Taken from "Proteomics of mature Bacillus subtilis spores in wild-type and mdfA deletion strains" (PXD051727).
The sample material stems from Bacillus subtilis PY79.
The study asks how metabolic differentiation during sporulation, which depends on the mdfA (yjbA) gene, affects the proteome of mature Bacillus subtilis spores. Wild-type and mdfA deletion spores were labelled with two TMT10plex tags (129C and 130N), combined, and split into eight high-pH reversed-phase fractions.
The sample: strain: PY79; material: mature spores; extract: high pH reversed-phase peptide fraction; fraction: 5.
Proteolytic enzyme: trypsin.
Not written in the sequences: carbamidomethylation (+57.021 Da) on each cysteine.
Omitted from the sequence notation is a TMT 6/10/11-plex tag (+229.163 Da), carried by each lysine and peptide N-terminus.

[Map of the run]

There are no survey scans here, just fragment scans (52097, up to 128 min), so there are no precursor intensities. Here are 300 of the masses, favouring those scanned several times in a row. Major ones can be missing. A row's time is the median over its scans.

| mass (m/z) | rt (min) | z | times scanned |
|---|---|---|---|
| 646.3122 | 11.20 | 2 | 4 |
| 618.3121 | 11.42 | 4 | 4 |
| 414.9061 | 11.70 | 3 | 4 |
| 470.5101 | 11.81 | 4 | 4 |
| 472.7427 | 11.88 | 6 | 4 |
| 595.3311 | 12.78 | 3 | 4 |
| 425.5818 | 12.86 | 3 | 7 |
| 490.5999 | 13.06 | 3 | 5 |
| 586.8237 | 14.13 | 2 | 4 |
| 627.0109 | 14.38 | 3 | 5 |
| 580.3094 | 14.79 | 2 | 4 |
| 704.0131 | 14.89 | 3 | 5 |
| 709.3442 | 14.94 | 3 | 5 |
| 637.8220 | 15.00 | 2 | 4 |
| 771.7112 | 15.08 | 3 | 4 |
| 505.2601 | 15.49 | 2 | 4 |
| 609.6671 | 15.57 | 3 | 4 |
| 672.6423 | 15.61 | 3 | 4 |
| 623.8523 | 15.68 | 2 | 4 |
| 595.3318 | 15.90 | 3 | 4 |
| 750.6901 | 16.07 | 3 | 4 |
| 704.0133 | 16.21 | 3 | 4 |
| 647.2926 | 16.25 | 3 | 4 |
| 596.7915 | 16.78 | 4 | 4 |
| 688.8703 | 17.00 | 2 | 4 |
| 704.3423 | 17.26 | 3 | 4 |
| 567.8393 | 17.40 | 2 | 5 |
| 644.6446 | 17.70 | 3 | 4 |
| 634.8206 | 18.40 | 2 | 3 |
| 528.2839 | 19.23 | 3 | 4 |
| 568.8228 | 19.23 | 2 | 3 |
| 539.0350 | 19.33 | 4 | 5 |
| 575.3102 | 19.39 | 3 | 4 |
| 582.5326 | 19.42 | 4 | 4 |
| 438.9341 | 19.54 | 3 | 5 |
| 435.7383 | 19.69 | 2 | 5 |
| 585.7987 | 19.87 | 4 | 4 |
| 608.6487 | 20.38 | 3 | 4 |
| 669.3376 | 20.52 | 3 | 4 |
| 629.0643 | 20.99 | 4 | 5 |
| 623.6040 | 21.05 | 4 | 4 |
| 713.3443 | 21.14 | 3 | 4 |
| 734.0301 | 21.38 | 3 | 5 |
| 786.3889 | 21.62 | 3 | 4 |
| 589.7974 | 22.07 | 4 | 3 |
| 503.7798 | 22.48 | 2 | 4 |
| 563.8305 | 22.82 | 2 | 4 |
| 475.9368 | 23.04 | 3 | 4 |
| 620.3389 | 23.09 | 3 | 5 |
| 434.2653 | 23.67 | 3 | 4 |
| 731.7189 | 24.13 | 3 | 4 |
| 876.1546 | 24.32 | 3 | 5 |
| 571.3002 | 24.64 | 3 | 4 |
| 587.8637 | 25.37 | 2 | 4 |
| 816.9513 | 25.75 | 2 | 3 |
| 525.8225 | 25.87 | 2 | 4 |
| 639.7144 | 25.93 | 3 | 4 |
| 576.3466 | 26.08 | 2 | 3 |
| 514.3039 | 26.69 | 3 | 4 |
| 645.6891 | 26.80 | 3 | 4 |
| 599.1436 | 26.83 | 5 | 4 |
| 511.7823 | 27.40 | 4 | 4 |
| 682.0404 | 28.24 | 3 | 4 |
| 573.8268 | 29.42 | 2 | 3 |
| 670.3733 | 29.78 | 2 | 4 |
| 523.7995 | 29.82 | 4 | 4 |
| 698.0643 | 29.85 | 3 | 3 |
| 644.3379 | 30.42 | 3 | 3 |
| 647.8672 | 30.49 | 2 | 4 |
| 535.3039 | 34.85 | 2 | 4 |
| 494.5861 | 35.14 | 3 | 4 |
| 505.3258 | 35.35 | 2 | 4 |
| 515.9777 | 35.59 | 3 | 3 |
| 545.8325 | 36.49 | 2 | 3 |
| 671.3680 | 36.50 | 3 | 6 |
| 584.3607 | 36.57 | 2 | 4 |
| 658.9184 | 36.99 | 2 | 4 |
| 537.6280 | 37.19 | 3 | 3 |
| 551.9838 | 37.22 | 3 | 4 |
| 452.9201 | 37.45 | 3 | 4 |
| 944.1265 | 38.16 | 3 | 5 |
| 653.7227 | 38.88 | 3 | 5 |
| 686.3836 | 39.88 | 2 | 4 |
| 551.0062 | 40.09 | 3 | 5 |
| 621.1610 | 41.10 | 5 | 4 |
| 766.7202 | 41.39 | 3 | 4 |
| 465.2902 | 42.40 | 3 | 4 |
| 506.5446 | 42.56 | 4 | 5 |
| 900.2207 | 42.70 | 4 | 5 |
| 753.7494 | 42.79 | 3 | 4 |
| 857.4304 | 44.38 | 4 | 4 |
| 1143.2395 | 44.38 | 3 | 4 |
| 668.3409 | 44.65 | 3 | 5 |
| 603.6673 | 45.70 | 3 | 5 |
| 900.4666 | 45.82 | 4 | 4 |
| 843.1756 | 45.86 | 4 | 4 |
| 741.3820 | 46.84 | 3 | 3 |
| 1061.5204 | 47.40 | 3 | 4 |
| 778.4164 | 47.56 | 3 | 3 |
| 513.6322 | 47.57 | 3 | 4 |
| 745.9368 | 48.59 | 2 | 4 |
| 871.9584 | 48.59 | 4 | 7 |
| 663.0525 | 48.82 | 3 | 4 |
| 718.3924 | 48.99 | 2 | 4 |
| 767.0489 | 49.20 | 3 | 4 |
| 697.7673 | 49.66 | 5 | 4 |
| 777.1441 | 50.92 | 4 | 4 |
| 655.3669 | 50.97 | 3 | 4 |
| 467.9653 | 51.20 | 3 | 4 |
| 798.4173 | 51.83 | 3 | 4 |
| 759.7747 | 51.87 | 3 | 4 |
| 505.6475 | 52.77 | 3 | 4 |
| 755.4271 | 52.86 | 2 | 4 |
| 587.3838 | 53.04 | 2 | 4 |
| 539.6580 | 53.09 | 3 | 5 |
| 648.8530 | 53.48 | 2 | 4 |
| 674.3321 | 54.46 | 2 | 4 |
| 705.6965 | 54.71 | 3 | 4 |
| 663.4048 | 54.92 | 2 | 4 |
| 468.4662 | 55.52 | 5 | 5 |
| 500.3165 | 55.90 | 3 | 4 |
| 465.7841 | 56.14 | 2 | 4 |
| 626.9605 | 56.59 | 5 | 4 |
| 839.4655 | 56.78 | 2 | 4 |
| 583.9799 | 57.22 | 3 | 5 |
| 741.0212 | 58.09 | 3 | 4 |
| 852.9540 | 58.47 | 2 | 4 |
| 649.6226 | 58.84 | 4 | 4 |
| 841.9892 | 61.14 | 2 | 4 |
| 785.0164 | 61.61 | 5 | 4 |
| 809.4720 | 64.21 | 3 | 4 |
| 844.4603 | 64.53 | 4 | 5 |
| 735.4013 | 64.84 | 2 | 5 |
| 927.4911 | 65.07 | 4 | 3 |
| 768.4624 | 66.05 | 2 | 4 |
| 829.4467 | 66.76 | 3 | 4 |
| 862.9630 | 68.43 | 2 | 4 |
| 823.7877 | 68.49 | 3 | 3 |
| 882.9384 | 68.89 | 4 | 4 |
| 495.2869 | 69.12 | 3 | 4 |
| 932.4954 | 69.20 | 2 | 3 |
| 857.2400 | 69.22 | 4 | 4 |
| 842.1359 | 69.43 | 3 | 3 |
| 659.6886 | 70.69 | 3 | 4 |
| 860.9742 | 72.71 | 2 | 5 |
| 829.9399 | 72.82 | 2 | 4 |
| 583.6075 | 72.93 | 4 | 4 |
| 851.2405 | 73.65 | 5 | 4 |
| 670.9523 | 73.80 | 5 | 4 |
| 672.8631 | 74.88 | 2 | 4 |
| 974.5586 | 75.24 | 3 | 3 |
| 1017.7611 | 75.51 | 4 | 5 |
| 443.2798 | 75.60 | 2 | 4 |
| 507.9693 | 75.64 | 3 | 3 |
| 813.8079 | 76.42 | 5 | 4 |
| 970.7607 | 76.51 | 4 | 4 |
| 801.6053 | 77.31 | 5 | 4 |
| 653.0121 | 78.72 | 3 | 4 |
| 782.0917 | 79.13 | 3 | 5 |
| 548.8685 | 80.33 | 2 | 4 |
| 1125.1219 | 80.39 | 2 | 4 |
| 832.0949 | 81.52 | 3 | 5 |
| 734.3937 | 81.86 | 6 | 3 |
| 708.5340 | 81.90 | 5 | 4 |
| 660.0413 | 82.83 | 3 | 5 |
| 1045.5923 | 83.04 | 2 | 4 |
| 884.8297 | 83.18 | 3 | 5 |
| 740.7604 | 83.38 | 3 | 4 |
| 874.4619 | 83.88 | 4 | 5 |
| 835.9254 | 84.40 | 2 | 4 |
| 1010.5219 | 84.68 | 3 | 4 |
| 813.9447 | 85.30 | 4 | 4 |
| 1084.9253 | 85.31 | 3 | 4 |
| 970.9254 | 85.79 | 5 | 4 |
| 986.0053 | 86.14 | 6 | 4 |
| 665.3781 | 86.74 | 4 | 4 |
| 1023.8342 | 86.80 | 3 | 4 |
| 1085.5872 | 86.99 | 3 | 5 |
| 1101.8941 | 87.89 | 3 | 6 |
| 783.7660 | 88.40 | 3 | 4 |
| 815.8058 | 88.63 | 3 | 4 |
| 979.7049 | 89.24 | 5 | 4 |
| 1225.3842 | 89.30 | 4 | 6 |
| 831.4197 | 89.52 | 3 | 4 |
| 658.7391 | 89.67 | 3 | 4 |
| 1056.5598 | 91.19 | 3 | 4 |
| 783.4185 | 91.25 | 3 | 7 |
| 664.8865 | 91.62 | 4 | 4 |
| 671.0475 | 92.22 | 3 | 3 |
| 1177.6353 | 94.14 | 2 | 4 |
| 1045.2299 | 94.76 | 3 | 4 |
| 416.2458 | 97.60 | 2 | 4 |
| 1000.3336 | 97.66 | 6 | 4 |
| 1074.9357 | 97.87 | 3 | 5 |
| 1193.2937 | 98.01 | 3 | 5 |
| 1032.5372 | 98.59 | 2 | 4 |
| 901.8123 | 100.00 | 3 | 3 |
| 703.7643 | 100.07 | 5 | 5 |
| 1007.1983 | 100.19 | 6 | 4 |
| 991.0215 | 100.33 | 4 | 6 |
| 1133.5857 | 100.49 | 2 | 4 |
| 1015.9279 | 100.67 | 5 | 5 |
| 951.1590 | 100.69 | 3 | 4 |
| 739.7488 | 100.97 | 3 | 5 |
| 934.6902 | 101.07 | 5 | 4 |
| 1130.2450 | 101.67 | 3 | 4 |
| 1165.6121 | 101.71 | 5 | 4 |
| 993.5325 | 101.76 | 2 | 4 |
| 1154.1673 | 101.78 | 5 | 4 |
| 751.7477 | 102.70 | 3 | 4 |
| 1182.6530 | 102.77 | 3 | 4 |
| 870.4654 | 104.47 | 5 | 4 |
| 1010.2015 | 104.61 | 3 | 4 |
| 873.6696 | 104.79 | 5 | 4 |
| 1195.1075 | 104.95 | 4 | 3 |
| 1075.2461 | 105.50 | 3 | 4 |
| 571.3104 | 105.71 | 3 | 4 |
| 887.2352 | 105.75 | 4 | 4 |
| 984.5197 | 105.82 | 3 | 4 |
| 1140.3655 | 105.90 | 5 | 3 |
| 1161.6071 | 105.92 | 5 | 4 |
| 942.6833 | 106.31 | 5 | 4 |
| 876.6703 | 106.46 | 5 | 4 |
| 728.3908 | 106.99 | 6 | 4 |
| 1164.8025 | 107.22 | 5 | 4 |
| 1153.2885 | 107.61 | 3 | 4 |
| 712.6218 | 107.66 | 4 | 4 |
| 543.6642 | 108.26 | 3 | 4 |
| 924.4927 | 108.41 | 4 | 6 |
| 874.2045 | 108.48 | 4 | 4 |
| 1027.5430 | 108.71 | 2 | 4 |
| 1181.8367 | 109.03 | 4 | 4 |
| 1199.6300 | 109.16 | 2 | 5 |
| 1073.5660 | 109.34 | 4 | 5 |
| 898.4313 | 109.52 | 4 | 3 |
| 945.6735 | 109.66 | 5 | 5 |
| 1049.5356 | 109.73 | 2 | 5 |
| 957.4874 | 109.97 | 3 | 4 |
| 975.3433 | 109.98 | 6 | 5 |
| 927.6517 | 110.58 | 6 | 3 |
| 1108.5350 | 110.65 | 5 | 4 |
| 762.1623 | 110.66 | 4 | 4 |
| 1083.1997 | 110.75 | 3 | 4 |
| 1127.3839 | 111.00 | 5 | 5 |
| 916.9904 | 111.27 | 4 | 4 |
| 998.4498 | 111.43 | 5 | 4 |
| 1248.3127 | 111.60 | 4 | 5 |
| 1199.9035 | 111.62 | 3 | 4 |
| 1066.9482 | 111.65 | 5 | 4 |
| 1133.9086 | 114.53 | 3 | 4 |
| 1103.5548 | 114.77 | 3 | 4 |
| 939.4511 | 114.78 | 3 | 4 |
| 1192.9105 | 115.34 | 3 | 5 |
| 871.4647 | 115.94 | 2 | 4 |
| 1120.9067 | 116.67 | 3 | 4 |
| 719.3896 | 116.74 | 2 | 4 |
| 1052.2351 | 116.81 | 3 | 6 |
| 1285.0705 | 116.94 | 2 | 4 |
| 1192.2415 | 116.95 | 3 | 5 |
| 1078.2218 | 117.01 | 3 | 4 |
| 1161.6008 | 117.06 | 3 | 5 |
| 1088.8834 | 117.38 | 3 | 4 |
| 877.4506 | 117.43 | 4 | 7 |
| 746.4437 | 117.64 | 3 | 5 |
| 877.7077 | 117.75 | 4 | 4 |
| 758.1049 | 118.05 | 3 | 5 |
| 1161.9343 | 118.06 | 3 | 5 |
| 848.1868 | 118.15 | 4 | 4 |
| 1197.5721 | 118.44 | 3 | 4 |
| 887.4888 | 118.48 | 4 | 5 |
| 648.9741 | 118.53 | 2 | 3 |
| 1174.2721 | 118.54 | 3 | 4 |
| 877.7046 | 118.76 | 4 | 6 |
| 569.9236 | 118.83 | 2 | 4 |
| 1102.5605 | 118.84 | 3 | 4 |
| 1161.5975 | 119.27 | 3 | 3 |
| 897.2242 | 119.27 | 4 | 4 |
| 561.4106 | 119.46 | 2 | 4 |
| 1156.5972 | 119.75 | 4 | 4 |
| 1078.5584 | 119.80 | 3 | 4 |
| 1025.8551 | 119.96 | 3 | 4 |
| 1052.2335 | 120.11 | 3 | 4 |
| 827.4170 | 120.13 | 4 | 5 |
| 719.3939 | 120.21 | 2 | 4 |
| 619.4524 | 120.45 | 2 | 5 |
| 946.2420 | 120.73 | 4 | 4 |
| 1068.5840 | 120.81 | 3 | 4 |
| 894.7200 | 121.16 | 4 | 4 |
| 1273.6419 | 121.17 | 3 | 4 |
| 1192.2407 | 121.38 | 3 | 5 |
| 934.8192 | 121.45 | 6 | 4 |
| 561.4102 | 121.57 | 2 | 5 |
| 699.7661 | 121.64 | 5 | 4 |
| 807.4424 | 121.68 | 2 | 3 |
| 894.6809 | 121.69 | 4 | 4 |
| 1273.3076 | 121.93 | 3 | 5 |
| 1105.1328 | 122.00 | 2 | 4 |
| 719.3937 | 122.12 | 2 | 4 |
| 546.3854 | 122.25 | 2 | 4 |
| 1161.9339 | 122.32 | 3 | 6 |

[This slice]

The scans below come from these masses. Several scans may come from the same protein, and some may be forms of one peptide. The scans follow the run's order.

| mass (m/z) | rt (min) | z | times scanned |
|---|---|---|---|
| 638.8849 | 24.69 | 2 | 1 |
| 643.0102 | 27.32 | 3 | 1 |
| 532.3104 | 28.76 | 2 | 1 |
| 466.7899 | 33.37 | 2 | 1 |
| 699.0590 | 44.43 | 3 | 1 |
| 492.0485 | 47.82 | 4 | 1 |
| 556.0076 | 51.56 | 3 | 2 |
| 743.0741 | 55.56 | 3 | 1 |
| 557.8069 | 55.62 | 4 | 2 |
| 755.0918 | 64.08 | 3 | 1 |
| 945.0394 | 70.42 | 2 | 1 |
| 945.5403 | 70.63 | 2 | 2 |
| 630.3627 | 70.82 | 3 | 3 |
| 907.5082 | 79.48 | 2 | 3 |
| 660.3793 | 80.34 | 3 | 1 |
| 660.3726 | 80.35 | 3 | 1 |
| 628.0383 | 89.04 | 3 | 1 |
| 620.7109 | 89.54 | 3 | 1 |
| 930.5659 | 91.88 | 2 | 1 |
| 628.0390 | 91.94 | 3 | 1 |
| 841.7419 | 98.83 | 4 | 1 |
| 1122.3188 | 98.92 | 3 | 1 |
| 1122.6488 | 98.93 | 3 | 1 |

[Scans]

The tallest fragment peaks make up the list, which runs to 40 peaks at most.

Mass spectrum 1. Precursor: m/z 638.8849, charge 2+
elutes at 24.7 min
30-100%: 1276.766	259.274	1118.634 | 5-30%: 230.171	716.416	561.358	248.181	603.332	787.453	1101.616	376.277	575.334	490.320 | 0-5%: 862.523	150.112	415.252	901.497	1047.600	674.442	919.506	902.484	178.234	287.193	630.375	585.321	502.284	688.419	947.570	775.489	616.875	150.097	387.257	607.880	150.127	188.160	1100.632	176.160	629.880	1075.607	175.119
Likeliest peptide: GQSTIANK (0.99)
Source protein: Nucleoid occlusion protein (noc, P37524)
Fragment assignments: 230.171 -> intact tag, 287.193 -> b1, 376.277 -> y1, 387.257 -> a2, 415.252 -> b2, 490.320 -> y2, 502.284 -> b3, 561.358 -> y3, 575.334 -> a4, 585.321 -> b4-H2O, 603.332 -> b4, 629.880 -> parent-H2O++, 630.375 -> parent-NH3++, 674.442 -> y4, 688.419 -> a5, 716.416 -> b5, 775.489 -> y5, 787.453 -> b6, 862.523 -> y6, 901.497 -> b7, 1276.766 -> parent

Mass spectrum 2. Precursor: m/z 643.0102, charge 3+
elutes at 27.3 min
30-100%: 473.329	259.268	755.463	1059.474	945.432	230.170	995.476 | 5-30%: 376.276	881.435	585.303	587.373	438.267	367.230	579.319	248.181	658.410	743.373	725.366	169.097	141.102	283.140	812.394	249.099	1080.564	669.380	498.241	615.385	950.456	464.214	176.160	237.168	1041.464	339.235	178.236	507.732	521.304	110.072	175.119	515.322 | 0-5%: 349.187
Likeliest peptide: HAM(ox)GTSDNIPANPK (0.99)
Source protein: Probable siderophore-binding lipoprotein YfiY (yfiY, O31567)
Fragment assignments: 110.072 -> imm. H, 141.102 -> int PA-CO, 169.097 -> int PA, 230.170 -> intact tag, 237.168 -> y2++, 283.140 -> int PAN, 339.235 -> a1, 367.230 -> b1, 376.276 -> y1, 438.267 -> b2, 464.214 -> b7-H2O++, 473.329 -> y2, 521.304 -> b3-CH4SO, 585.303 -> b3, 587.373 -> y3, 658.410 -> y4, 725.366 -> b5-H2O, 743.373 -> b5, 755.463 -> y5, 812.394 -> b6-H2O, 881.435 -> b7-CH4SO, 945.432 -> b7, 995.476 -> b8-CH4SO, 1041.464 -> b8-H2O, 1059.474 -> b8

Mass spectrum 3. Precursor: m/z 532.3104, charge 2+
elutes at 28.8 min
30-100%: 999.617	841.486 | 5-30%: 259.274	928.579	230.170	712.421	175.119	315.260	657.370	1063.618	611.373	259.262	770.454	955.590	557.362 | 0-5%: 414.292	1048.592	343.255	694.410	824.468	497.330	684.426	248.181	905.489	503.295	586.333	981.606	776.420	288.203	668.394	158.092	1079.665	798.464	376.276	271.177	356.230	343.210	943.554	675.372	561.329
Likeliest peptide: IAM(ox)NTIR (0.99)
Source protein: Nucleoid occlusion protein (noc, P37524)
Fragment assignments: 158.092 -> y1-NH3, 175.119 -> y1, 230.170 -> intact tag, 271.177 -> y2-NH3, 288.203 -> y2, 315.260 -> a1, 343.255 -> b1, 414.292 -> b2, 497.330 -> b3-CH4SO, 503.295 -> y4, 561.329 -> b3, 586.333 -> y5-CH4SO, 611.373 -> b4-CH4SO, 657.370 -> y6-CH4SO, 675.372 -> b4, 712.421 -> b5-CH4SO, 776.420 -> b5, 1063.618 -> parent

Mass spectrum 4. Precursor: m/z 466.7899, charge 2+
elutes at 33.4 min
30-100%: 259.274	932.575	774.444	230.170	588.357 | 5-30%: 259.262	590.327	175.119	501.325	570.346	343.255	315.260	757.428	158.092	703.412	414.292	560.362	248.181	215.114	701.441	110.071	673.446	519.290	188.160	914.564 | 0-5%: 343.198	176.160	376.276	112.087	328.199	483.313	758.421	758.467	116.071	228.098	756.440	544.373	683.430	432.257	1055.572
Likeliest peptide: IASSLGR (0.99)
Source protein: Lactate utilization protein C (lutC, O32259)
Fragment assignments: 112.087 -> imm. R-NH3, 158.092 -> y1-NH3, 175.119 -> y1, 215.114 -> y2-NH3, 230.170 -> intact tag, 315.260 -> a1, 328.199 -> y3-NH3, 343.255 -> b1, 414.292 -> b2, 432.257 -> y4, 483.313 -> b3-H2O, 501.325 -> b3, 519.290 -> y5, 560.362 -> a4, 570.346 -> b4-H2O, 588.357 -> b4, 590.327 -> y6, 673.446 -> a5, 683.430 -> b5-H2O, 701.441 -> b5, 758.467 -> b6, 932.575 -> parent

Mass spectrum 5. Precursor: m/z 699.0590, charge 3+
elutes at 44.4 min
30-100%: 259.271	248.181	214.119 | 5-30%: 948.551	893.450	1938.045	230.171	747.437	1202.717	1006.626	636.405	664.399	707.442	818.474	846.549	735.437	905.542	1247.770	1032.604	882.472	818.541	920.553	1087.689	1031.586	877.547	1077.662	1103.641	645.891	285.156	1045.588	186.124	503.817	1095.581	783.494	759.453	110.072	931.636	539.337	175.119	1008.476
Likeliest peptide: TKGTIQN(deam)QESFLNR (0.65); else other (0.35)
Source protein: Lactate utilization protein C (lutC, O32259), if the peptide is right
Fragment assignments: 175.119 -> y1, 230.171 -> intact tag, 846.549 -> b4, 893.450 -> y7, 1008.476 -> y8, 1087.689 -> b6, 1202.717 -> b7

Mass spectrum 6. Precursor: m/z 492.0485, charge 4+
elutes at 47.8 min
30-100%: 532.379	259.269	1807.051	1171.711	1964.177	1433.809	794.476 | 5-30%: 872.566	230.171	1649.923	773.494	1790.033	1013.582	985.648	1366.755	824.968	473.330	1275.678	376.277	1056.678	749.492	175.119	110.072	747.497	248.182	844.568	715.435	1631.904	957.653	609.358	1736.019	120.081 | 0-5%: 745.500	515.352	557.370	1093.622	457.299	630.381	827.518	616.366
Likeliest peptide: GKEVIADFDKR (0.99)
Source protein: Probable siderophore-binding lipoprotein YfiY (yfiY, O31567)
Fragment assignments: 120.081 -> imm. F, 175.119 -> y1, 230.171 -> intact tag, 515.352 -> y2-NH3, 532.379 -> y2, 630.381 -> y3-NH3, 745.500 -> a3, 773.494 -> b3, 794.476 -> y4, 844.568 -> a4, 872.566 -> b4, 957.653 -> a5, 985.648 -> b5, 1056.678 -> b6, 1093.622 -> y7, 1171.711 -> b7, 1433.809 -> b9

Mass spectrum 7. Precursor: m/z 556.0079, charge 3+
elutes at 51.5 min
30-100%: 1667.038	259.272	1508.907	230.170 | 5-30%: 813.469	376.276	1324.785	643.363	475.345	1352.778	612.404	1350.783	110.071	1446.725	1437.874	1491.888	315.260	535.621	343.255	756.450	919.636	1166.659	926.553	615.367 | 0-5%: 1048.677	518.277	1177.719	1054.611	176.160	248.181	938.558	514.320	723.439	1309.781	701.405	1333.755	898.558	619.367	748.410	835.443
Likeliest peptide: LGNELGIQHVK (0.99)
Source protein: UDP-N-acetylmuramoylalanine--D-glutamate ligase (murD, Q03522)
Fragment assignments: 110.071 -> imm. H, 230.170 -> intact tag, 315.260 -> a1, 343.255 -> b1, 376.276 -> y1, 475.345 -> y2, 514.320 -> b3, 612.404 -> y3, 615.367 -> a4, 643.363 -> b4, 723.439 -> y4-NH3, 756.450 -> b5, 813.469 -> b6, 898.558 -> a7, 926.553 -> b7, 1054.611 -> b8

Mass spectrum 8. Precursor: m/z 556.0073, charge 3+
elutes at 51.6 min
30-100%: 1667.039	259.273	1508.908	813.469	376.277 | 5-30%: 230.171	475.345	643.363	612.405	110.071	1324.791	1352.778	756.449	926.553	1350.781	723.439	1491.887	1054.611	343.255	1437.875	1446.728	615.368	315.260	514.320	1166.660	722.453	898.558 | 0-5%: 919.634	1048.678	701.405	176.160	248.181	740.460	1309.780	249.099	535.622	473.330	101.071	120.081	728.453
The same precursor as scan 7 and at about the same time. The peaks in common include that scan's b4, b5, b6, b7, b8, y1, y2 and y3.
Likeliest peptide: LGNELGIQHVK (0.99)
Source protein: UDP-N-acetylmuramoylalanine--D-glutamate ligase (murD, Q03522)
Fragment assignments: 101.071 -> imm. Q, 110.071 -> imm. H, 230.171 -> intact tag, 315.260 -> a1, 343.255 -> b1, 376.277 -> y1, 475.345 -> y2, 514.320 -> b3, 612.405 -> y3, 615.368 -> a4, 643.363 -> b4, 722.453 -> y4-H2O, 723.439 -> y4-NH3, 728.453 -> a5, 740.460 -> y4, 756.449 -> b5, 813.469 -> b6, 898.558 -> a7, 926.553 -> b7, 1054.611 -> b8

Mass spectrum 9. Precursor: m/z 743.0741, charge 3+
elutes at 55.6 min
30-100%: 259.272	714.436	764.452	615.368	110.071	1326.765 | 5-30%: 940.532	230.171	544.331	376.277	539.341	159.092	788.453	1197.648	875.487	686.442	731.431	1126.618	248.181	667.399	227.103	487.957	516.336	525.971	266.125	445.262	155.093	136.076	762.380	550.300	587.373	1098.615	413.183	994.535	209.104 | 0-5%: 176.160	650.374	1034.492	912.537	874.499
Likeliest peptide: TGGVAVPEWAHQPQYK selected as M+1 (0.99)
Source protein: Lactate utilization protein C (lutC, O32259)
Fragment assignments: 110.071 -> imm. H, 136.076 -> imm. Y, 159.092 -> imm. W, 209.104 -> int AH, 227.103 -> int PE, 230.171 -> intact tag, 266.125 -> int HQ, 376.277 -> y1, 413.183 -> int PEW, 445.262 -> b3, 516.336 -> a4, 539.341 -> y2, 544.331 -> b4, 587.373 -> a5, 615.368 -> b5, 650.374 -> y3-NH3, 667.399 -> y3, 686.442 -> a6, 714.436 -> b6, 764.452 -> y4, 875.487 -> y5-NH3, 912.537 -> a8, 940.532 -> b8, 1098.615 -> a9, 1126.618 -> b9, 1197.648 -> b10

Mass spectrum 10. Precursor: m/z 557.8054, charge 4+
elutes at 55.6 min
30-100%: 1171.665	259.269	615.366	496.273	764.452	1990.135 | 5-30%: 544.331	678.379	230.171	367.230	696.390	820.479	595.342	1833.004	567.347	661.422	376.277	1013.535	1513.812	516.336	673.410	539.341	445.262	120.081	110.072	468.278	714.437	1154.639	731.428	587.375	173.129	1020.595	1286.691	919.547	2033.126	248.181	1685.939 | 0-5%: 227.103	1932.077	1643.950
Likeliest peptide: TGGVAVPEWAHQPQYK selected as M+2 (0.85); else TGGVAVPEWAHQ(deam)PQYK selected as M+1 (0.10)
Source protein: Lactate utilization protein C (lutC, O32259)
Fragment assignments (top candidate): 110.072 -> imm. H, 230.171 -> intact tag, 376.277 -> y1, 445.262 -> b3, 516.336 -> a4, 539.341 -> y2, 544.331 -> b4, 587.375 -> a5, 615.366 -> b5, 714.437 -> b6, 764.452 -> y4, 1286.691 -> y8

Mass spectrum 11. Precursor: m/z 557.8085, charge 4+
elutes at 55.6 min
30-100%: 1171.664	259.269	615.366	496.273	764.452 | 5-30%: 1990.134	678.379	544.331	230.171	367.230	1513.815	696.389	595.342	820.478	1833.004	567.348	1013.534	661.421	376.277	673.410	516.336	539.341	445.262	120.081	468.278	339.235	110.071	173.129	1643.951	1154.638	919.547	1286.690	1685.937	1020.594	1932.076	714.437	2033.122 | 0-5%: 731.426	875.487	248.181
Likeliest peptide: TGGVAVPEWAHQPQYK selected as M+2 (0.99)
Source protein: Lactate utilization protein C (lutC, O32259)
Fragment assignments: 110.071 -> imm. H, 230.171 -> intact tag, 376.277 -> y1, 445.262 -> b3, 516.336 -> a4, 539.341 -> y2, 544.331 -> b4, 615.366 -> b5, 714.437 -> b6, 764.452 -> y4, 875.487 -> y5-NH3, 1286.690 -> y8

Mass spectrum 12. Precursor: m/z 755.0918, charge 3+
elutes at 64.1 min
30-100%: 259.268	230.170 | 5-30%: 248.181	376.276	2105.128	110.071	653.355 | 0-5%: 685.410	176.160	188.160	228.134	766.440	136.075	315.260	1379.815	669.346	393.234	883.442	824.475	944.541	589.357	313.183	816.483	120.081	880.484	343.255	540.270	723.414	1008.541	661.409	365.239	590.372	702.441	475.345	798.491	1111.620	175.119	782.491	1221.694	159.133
Likeliest peptide: YFEVN(deam)GEKICSVK selected as M+2 (0.75); else other (0.25)
Source protein: Uncharacterized protein YkuJ (ykuJ, O34588), if the peptide is right
Fragment assignments: 120.081 -> imm. F, 136.075 -> imm. Y, 230.170 -> intact tag, 365.239 -> a1, 376.276 -> y1, 393.234 -> b1, 475.345 -> y2, 669.346 -> b3, 883.442 -> b5

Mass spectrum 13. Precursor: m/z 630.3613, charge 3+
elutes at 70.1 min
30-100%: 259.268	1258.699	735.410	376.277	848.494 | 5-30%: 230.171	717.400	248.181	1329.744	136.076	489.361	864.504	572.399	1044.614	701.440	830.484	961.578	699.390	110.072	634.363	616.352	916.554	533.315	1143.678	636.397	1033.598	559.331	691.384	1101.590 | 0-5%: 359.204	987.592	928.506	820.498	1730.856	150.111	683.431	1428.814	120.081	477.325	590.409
Likeliest peptide: TTTTTLIYEM(ox)LK (0.99)
Source protein: UDP-N-acetylmuramoylalanine--D-glutamate ligase (murD, Q03522)
Fragment assignments: 136.076 -> imm. Y, 230.171 -> intact tag, 376.277 -> y1, 489.361 -> y2, 533.315 -> b3, 572.399 -> y3-CH4SO, 616.352 -> b4-H2O, 634.363 -> b4, 636.397 -> y3, 701.440 -> y4-CH4SO, 717.400 -> b5-H2O, 735.410 -> b5, 820.498 -> a6, 830.484 -> b6-H2O, 848.494 -> b6, 864.504 -> y5-CH4SO, 928.506 -> y5, 961.578 -> b7

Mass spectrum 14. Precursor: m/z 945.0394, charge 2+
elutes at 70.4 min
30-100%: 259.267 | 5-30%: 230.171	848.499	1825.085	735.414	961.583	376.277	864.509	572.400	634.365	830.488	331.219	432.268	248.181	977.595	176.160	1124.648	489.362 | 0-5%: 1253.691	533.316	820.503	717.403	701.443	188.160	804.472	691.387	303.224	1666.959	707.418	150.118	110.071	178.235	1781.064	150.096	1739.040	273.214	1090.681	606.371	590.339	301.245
Same neutral mass as scan 13, at another charge and at about the same time. Shared peaks include that scan's b3, b4, b5, b6, b7, y1 and y2.
Likeliest peptide: TTTTTLIYEM(ox)LK (0.99)
Source protein: UDP-N-acetylmuramoylalanine--D-glutamate ligase (murD, Q03522)
Fragment assignments: 230.171 -> intact tag, 303.224 -> a1, 331.219 -> b1, 376.277 -> y1, 432.268 -> b2, 489.362 -> y2, 533.316 -> b3, 572.400 -> y3-CH4SO, 606.371 -> a4, 634.365 -> b4, 701.443 -> y4-CH4SO, 707.418 -> a5, 717.403 -> b5-H2O, 735.414 -> b5, 820.503 -> a6, 830.488 -> b6-H2O, 848.499 -> b6, 864.509 -> y5-CH4SO, 961.583 -> b7, 977.595 -> y6-CH4SO, 1090.681 -> y7-CH4SO, 1124.648 -> b8, 1253.691 -> b9

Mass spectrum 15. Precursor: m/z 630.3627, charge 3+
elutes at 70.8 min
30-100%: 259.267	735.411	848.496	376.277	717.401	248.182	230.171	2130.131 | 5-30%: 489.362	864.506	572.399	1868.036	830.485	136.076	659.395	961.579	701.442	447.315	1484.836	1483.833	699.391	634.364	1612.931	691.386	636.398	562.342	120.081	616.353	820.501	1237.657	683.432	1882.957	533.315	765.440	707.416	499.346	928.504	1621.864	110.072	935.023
The same neutral mass as scan 14, at another charge and at about the same time. The peaks in common include that scan's b3, b4, b5, b6, b7, y1 and y2.
Likeliest peptide: TTTTTLIYEM(ox)LK (0.99)
Source protein: UDP-N-acetylmuramoylalanine--D-glutamate ligase (murD, Q03522)
Fragment assignments: 136.076 -> imm. Y, 230.171 -> intact tag, 376.277 -> y1, 489.362 -> y2, 533.315 -> b3, 572.399 -> y3-CH4SO, 616.353 -> b4-H2O, 634.364 -> b4, 636.398 -> y3, 701.442 -> y4-CH4SO, 707.416 -> a5, 717.401 -> b5-H2O, 735.411 -> b5, 765.440 -> y4, 820.501 -> a6, 830.485 -> b6-H2O, 848.496 -> b6, 864.506 -> y5-CH4SO, 928.504 -> y5, 961.579 -> b7

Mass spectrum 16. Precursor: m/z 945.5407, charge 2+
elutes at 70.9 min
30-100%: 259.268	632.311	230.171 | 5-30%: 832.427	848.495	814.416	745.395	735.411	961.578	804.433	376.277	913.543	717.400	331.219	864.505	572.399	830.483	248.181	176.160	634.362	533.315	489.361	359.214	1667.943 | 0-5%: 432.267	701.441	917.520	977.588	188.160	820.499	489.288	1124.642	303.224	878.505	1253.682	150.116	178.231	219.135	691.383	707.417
Likeliest peptide: TTTTTLIYEM(ox)LK selected as M+1 (0.99)
Source protein: UDP-N-acetylmuramoylalanine--D-glutamate ligase (murD, Q03522)
Fragment assignments: 230.171 -> intact tag, 303.224 -> a1, 331.219 -> b1, 376.277 -> y1, 432.267 -> b2, 489.361 -> y2, 533.315 -> b3, 572.399 -> y3-CH4SO, 634.362 -> b4, 701.441 -> y4-CH4SO, 707.417 -> a5, 717.400 -> b5-H2O, 735.411 -> b5, 820.499 -> a6, 830.483 -> b6-H2O, 848.495 -> b6, 864.505 -> y5-CH4SO, 961.578 -> b7, 977.588 -> y6-CH4SO, 1124.642 -> b8, 1253.682 -> b9

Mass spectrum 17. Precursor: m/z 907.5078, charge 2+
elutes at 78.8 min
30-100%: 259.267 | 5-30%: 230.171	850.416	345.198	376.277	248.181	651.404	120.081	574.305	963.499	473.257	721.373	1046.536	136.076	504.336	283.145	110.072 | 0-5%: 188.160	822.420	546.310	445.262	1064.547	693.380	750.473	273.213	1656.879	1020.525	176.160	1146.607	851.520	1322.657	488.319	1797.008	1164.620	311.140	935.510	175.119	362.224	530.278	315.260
Likeliest peptide: N(deam)QTFELTVFQK (0.99)
Source protein: Uncharacterized protein YkuJ (ykuJ, O34588)
Fragment assignments: 120.081 -> imm. F, 230.171 -> intact tag, 345.198 -> b1, 376.277 -> y1, 445.262 -> a2, 473.257 -> b2, 504.336 -> y2, 546.310 -> a3, 574.305 -> b3, 651.404 -> y3, 693.380 -> a4, 721.373 -> b4, 750.473 -> y4, 822.420 -> a5, 850.416 -> b5, 851.520 -> y5, 935.510 -> a6, 963.499 -> b6, 1046.536 -> b7-H2O, 1064.547 -> b7

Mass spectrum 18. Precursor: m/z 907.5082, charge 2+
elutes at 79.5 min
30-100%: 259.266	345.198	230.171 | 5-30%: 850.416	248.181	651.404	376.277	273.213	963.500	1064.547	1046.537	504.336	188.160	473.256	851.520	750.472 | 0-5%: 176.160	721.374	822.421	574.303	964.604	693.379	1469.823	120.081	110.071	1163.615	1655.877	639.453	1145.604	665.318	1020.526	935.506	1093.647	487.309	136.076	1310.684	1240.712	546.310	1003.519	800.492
Same precursor as scan 17. Shared peaks include that scan's b5, b6, b7, y1, y2, y3, y4 and y5.
Likeliest peptide: N(deam)QTFELTVFQK (0.99)
Source protein: Uncharacterized protein YkuJ (ykuJ, O34588)
Fragment assignments: 120.081 -> imm. F, 230.171 -> intact tag, 345.198 -> b1, 376.277 -> y1, 473.256 -> b2, 487.309 -> y2-NH3, 504.336 -> y2, 546.310 -> a3, 574.303 -> b3, 651.404 -> y3, 693.379 -> a4, 721.374 -> b4, 750.472 -> y4, 822.421 -> a5, 850.416 -> b5, 851.520 -> y5, 935.506 -> a6, 963.500 -> b6, 964.604 -> y6, 1046.537 -> b7-H2O, 1064.547 -> b7, 1093.647 -> y7, 1145.604 -> b8-H2O, 1163.615 -> b8, 1240.712 -> y8, 1310.684 -> b9, 1469.823 -> y10

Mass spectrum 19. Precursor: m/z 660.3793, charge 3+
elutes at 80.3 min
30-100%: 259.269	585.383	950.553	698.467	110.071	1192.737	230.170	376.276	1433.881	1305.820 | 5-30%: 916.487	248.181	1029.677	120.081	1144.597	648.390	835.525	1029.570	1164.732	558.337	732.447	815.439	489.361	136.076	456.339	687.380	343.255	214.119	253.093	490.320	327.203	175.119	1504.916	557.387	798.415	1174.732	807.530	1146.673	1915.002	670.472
Likeliest peptide: LLELHDLTQEALAQR (0.90)
Source protein: Nucleoid occlusion protein (noc, P37524)
Fragment assignments: 110.071 -> imm. H, 175.119 -> y1, 230.170 -> intact tag, 253.093 -> int HD, 343.255 -> b1, 456.339 -> b2, 557.387 -> a3, 558.337 -> y5, 585.383 -> b3, 670.472 -> a4, 687.380 -> y6, 698.467 -> b4, 798.415 -> y7-NH3, 807.530 -> a5, 815.439 -> y7, 835.525 -> b5, 916.487 -> y8, 950.553 -> b6, 1029.570 -> y9, 1144.597 -> y10, 1146.673 -> b8-H2O

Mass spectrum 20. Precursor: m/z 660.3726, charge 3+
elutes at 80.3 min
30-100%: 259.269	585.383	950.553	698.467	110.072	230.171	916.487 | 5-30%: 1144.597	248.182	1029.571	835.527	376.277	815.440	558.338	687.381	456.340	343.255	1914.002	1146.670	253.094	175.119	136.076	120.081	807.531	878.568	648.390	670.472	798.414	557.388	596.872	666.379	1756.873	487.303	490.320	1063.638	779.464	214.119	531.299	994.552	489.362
The same precursor as scan 19 and at about the same time. Recurring here: that scan's b6, y1, y5, y6, y7, y8, y9 and y10.
Likeliest peptide: LLELHDLTQEALAQR (0.99)
Source protein: Nucleoid occlusion protein (noc, P37524)
Fragment assignments: 110.072 -> imm. H, 175.119 -> y1, 230.171 -> intact tag, 253.094 -> int HD, 343.255 -> b1, 456.340 -> b2, 487.303 -> y4, 557.388 -> a3, 558.338 -> y5, 585.383 -> b3, 670.472 -> a4, 687.381 -> y6, 698.467 -> b4, 798.414 -> y7-NH3, 807.531 -> a5, 815.440 -> y7, 835.527 -> b5, 916.487 -> y8, 950.553 -> b6, 1029.571 -> y9, 1063.638 -> b7, 1144.597 -> y10, 1146.670 -> b8-H2O

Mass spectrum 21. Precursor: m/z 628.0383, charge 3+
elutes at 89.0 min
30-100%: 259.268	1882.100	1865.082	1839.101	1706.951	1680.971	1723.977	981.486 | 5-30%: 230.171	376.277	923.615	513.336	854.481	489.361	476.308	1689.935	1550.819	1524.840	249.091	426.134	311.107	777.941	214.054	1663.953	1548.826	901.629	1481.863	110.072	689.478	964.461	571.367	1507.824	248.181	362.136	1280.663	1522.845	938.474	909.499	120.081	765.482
Likeliest peptide: SPDM(ox)IIGVLSILK + a sodium ion in place of a proton (+21.982 Da) (site open) (0.40); else other (0.60)
Source protein: Plipastatin synthase subunit B (ppsB, P39846), if the peptide is right
Fragment assignments: 230.171 -> intact tag, 376.277 -> y1, 489.361 -> y2, 689.478 -> y4, 901.629 -> y6, 981.486 -> b7

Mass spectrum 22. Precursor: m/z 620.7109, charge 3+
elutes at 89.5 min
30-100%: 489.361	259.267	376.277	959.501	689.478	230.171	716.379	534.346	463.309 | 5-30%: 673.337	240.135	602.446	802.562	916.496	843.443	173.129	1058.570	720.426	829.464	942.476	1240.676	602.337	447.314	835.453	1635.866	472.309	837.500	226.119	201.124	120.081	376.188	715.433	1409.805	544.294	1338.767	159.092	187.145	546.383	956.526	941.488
Likeliest peptide: SPDM(ox)IIGVLSILK (0.90)
Source protein: Plipastatin synthase subunit B (ppsB, P39846)
Fragment assignments: 173.129 -> int LS-CO, 201.124 -> int LS, 230.171 -> intact tag, 376.277 -> y1, 489.361 -> y2, 602.446 -> y3, 689.478 -> y4, 715.433 -> y11-NH3++, 802.562 -> y5, 959.501 -> b7, 1058.570 -> b8, 1240.676 -> b10-H2O

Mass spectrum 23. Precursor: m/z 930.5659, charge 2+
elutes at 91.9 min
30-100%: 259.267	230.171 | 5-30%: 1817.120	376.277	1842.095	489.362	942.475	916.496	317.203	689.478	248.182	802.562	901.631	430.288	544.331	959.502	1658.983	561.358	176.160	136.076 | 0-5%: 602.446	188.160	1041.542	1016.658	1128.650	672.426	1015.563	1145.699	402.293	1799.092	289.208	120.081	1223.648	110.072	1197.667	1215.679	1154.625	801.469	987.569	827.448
The same neutral mass as scan 22, at another charge, but 2 min later. Shared peaks include that scan's b7, y1, y2, y3, y4 and y5.
Likeliest peptide: SPDM(ox)IIGVLSILK (0.99)
Source protein: Plipastatin synthase subunit B (ppsB, P39846)
Fragment assignments: 230.171 -> intact tag, 289.208 -> a1, 317.203 -> b1, 376.277 -> y1, 489.362 -> y2, 602.446 -> y3, 689.478 -> y4, 802.562 -> y5, 901.631 -> y6, 959.502 -> b7

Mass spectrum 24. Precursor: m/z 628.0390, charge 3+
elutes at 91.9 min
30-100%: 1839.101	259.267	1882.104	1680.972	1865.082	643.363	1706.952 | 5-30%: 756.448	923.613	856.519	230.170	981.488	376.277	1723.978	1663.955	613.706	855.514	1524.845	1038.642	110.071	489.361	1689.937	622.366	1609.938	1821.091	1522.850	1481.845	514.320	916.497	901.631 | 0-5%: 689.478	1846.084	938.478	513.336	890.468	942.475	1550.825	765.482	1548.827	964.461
Likeliest peptide: SPDM(ox)IIGVLSILK and a sodium ion in place of a proton (+21.982 Da), position not fixed by the fragments (0.25); else other (0.75)
Source protein: Plipastatin synthase subunit B (ppsB, P39846), if the peptide is right
Fragment assignments: 230.170 -> intact tag, 376.277 -> y1, 489.361 -> y2, 622.366 -> parent-NH3+++, 689.478 -> y4, 901.631 -> y6, 981.488 -> b7, 1882.104 -> parent

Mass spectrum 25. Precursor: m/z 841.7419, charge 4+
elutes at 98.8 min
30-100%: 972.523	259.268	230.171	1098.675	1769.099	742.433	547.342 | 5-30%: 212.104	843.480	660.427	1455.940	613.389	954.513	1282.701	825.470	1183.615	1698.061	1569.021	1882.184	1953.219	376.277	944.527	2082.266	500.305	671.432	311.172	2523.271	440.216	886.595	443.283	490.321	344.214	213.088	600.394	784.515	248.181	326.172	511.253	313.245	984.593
Likeliest peptide: NVGLETEPNVEAIAELKPDLIIGNK (0.99)
Source protein: Probable siderophore-binding lipoprotein YfiY (yfiY, O31567)
Fragment assignments: 212.104 -> int PN, 213.088 -> int PD, 230.171 -> intact tag, 311.172 -> int PNV, 326.172 -> int PDL, 344.214 -> b1, 376.277 -> y1, 440.216 -> int EPNV, 443.283 -> b2, 490.321 -> y2, 500.305 -> b3, 511.253 -> int PNVEA, 547.342 -> y3, 600.394 -> int ELK, 613.389 -> b4, 660.427 -> y4, 671.432 -> int AELK, 742.433 -> b5, 825.470 -> b6-H2O, 843.480 -> b6, 886.595 -> y6, 944.527 -> a7, 954.513 -> b7-H2O, 972.523 -> b7, 984.593 -> y7-NH3, 1098.675 -> y8, 1183.615 -> b9, 1455.940 -> y9, 1569.021 -> y10, 1698.061 -> y11, 1769.099 -> y12, 1882.184 -> y13, 1953.219 -> y14, 2082.266 -> y15

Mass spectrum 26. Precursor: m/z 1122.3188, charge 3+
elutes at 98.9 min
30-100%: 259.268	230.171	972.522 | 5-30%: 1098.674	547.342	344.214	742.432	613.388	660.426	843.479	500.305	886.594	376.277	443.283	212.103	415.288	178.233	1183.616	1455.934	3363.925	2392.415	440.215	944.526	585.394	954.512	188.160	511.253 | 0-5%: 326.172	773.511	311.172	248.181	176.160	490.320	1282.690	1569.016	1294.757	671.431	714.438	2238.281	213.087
Likeliest peptide: NVGLETEPNVEAIAELKPDLIIGNK selected as M+1 (0.99)
Source protein: Probable siderophore-binding lipoprotein YfiY (yfiY, O31567)
Fragment assignments: 212.103 -> int PN, 213.087 -> int PD, 230.171 -> intact tag, 311.172 -> int PNV, 326.172 -> int PDL, 344.214 -> b1, 376.277 -> y1, 415.288 -> a2, 440.215 -> int EPNV, 443.283 -> b2, 490.320 -> y2, 500.305 -> b3, 511.253 -> int PNVEA, 547.342 -> y3, 585.394 -> a4, 613.388 -> b4, 660.426 -> y4, 671.431 -> int AELK, 714.438 -> a5, 742.432 -> b5, 773.511 -> y5, 843.479 -> b6, 886.594 -> y6, 944.526 -> a7, 954.512 -> b7-H2O, 972.522 -> b7, 1098.674 -> y8, 1183.616 -> b9, 1282.690 -> b10, 1455.934 -> y9, 1569.016 -> y10, 2392.415 -> y18, 3363.925 -> parent

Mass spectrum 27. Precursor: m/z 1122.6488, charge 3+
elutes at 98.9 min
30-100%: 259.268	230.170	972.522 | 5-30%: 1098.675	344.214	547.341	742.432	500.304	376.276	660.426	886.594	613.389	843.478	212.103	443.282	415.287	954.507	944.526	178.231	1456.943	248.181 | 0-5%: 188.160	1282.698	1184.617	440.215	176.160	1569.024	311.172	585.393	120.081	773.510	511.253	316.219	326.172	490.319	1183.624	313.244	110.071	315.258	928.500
Likeliest peptide: NVGLETEPNVEAIAELKPDLIIGNK selected as M+2 (0.95)
Source protein: Probable siderophore-binding lipoprotein YfiY (yfiY, O31567)
Fragment assignments: 212.103 -> int PN, 230.170 -> intact tag, 311.172 -> int PNV, 316.219 -> a1, 326.172 -> int PDL, 344.214 -> b1, 376.276 -> y1, 415.287 -> a2, 440.215 -> int EPNV, 443.282 -> b2, 490.319 -> y2, 500.304 -> b3, 511.253 -> int PNVEA, 547.341 -> y3, 585.393 -> a4, 613.389 -> b4, 660.426 -> y4, 742.432 -> b5, 773.510 -> y5, 843.478 -> b6, 886.594 -> y6, 944.526 -> a7, 954.507 -> b7-H2O, 972.522 -> b7, 1098.675 -> y8, 1183.624 -> b9, 1184.617 -> b9 isotope, 1282.698 -> b10, 1569.024 -> y10

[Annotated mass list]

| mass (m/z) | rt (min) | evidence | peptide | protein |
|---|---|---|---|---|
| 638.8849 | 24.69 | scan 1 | GQSTIANK | noc |
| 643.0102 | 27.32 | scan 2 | HAM(ox)GTSDNIPANPK | yfiY |
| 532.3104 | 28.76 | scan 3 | IAM(ox)NTIR | noc |
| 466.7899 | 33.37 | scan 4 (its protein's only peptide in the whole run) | IASSLGR | lutC (rests on one peptide) |
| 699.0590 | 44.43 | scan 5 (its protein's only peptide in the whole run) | TKGTIQN(deam)QESFLNR (uncertain) | lutC, if the peptide is right (rests on one peptide) |
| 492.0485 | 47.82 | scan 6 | GKEVIADFDKR | yfiY |
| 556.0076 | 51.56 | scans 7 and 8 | LGNELGIQHVK | murD |
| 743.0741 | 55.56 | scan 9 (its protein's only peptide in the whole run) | TGGVAVPEWAHQPQYK selected as M+1 | lutC (rests on one peptide) |
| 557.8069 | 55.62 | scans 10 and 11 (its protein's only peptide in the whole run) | TGGVAVPEWAHQPQYK selected as M+2 | lutC (rests on one peptide) |
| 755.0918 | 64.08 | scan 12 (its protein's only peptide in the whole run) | YFEVN(deam)GEKICSVK selected as M+2 (uncertain) | ykuJ, if the peptide is right (rests on one peptide) |
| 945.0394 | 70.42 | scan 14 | TTTTTLIYEM(ox)LK | murD |
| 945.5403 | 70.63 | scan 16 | TTTTTLIYEM(ox)LK selected as M+1 | murD |
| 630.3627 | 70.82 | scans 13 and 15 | TTTTTLIYEM(ox)LK | murD |
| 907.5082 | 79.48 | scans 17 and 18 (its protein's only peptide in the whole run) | N(deam)QTFELTVFQK | ykuJ (rests on one peptide) |
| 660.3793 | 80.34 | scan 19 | LLELHDLTQEALAQR | noc |
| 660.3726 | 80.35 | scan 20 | LLELHDLTQEALAQR | noc |
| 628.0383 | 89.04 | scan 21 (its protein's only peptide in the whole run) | SPDM(ox)IIGVLSILK with a sodium ion in place of a proton (+21.982 Da); the site is not settled (only a guess) | ppsB, if the peptide is right (rests on one peptide) |
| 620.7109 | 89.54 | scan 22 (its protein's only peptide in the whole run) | SPDM(ox)IIGVLSILK | ppsB (rests on one peptide) |
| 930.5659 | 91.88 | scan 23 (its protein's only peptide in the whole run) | SPDM(ox)IIGVLSILK | ppsB (rests on one peptide) |
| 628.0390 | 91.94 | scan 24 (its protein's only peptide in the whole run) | SPDM(ox)IIGVLSILK and a sodium ion in place of a proton (+21.982 Da), position not fixed by the fragments (only a guess) | ppsB, if the peptide is right (rests on one peptide) |
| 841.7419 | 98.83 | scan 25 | NVGLETEPNVEAIAELKPDLIIGNK | yfiY |
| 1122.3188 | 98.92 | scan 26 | NVGLETEPNVEAIAELKPDLIIGNK selected as M+1 | yfiY |
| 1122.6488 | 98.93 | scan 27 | NVGLETEPNVEAIAELKPDLIIGNK selected as M+2 | yfiY |

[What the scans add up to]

- Scans 1, 3, 19 and 20: 3 peptides of Nucleoid occlusion protein (noc, P37524). These scans cover residues 139-153, 157-164 and 245-251 of its 283 residues.
- Scans 2, 6, 25, 26 and 27: 3 peptides of Probable siderophore-binding lipoprotein YfiY (yfiY, O31567). These scans cover residues 42-55, 100-124 and 167-177 of its 325 residues.
- Scans 4, 9, 10 and 11: 2 peptides of Lactate utilization protein C (lutC, O32259). These scans cover residues 16-22 and 26-41 of its 240 residues. Scan 5 may belong here too.
- Scans 7, 8, 13, 14, 15 and 16: 2 peptides of UDP-N-acetylmuramoylalanine--D-glutamate ligase (murD, Q03522). These scans cover residues 125-136 and 389-399 of its 451 residues.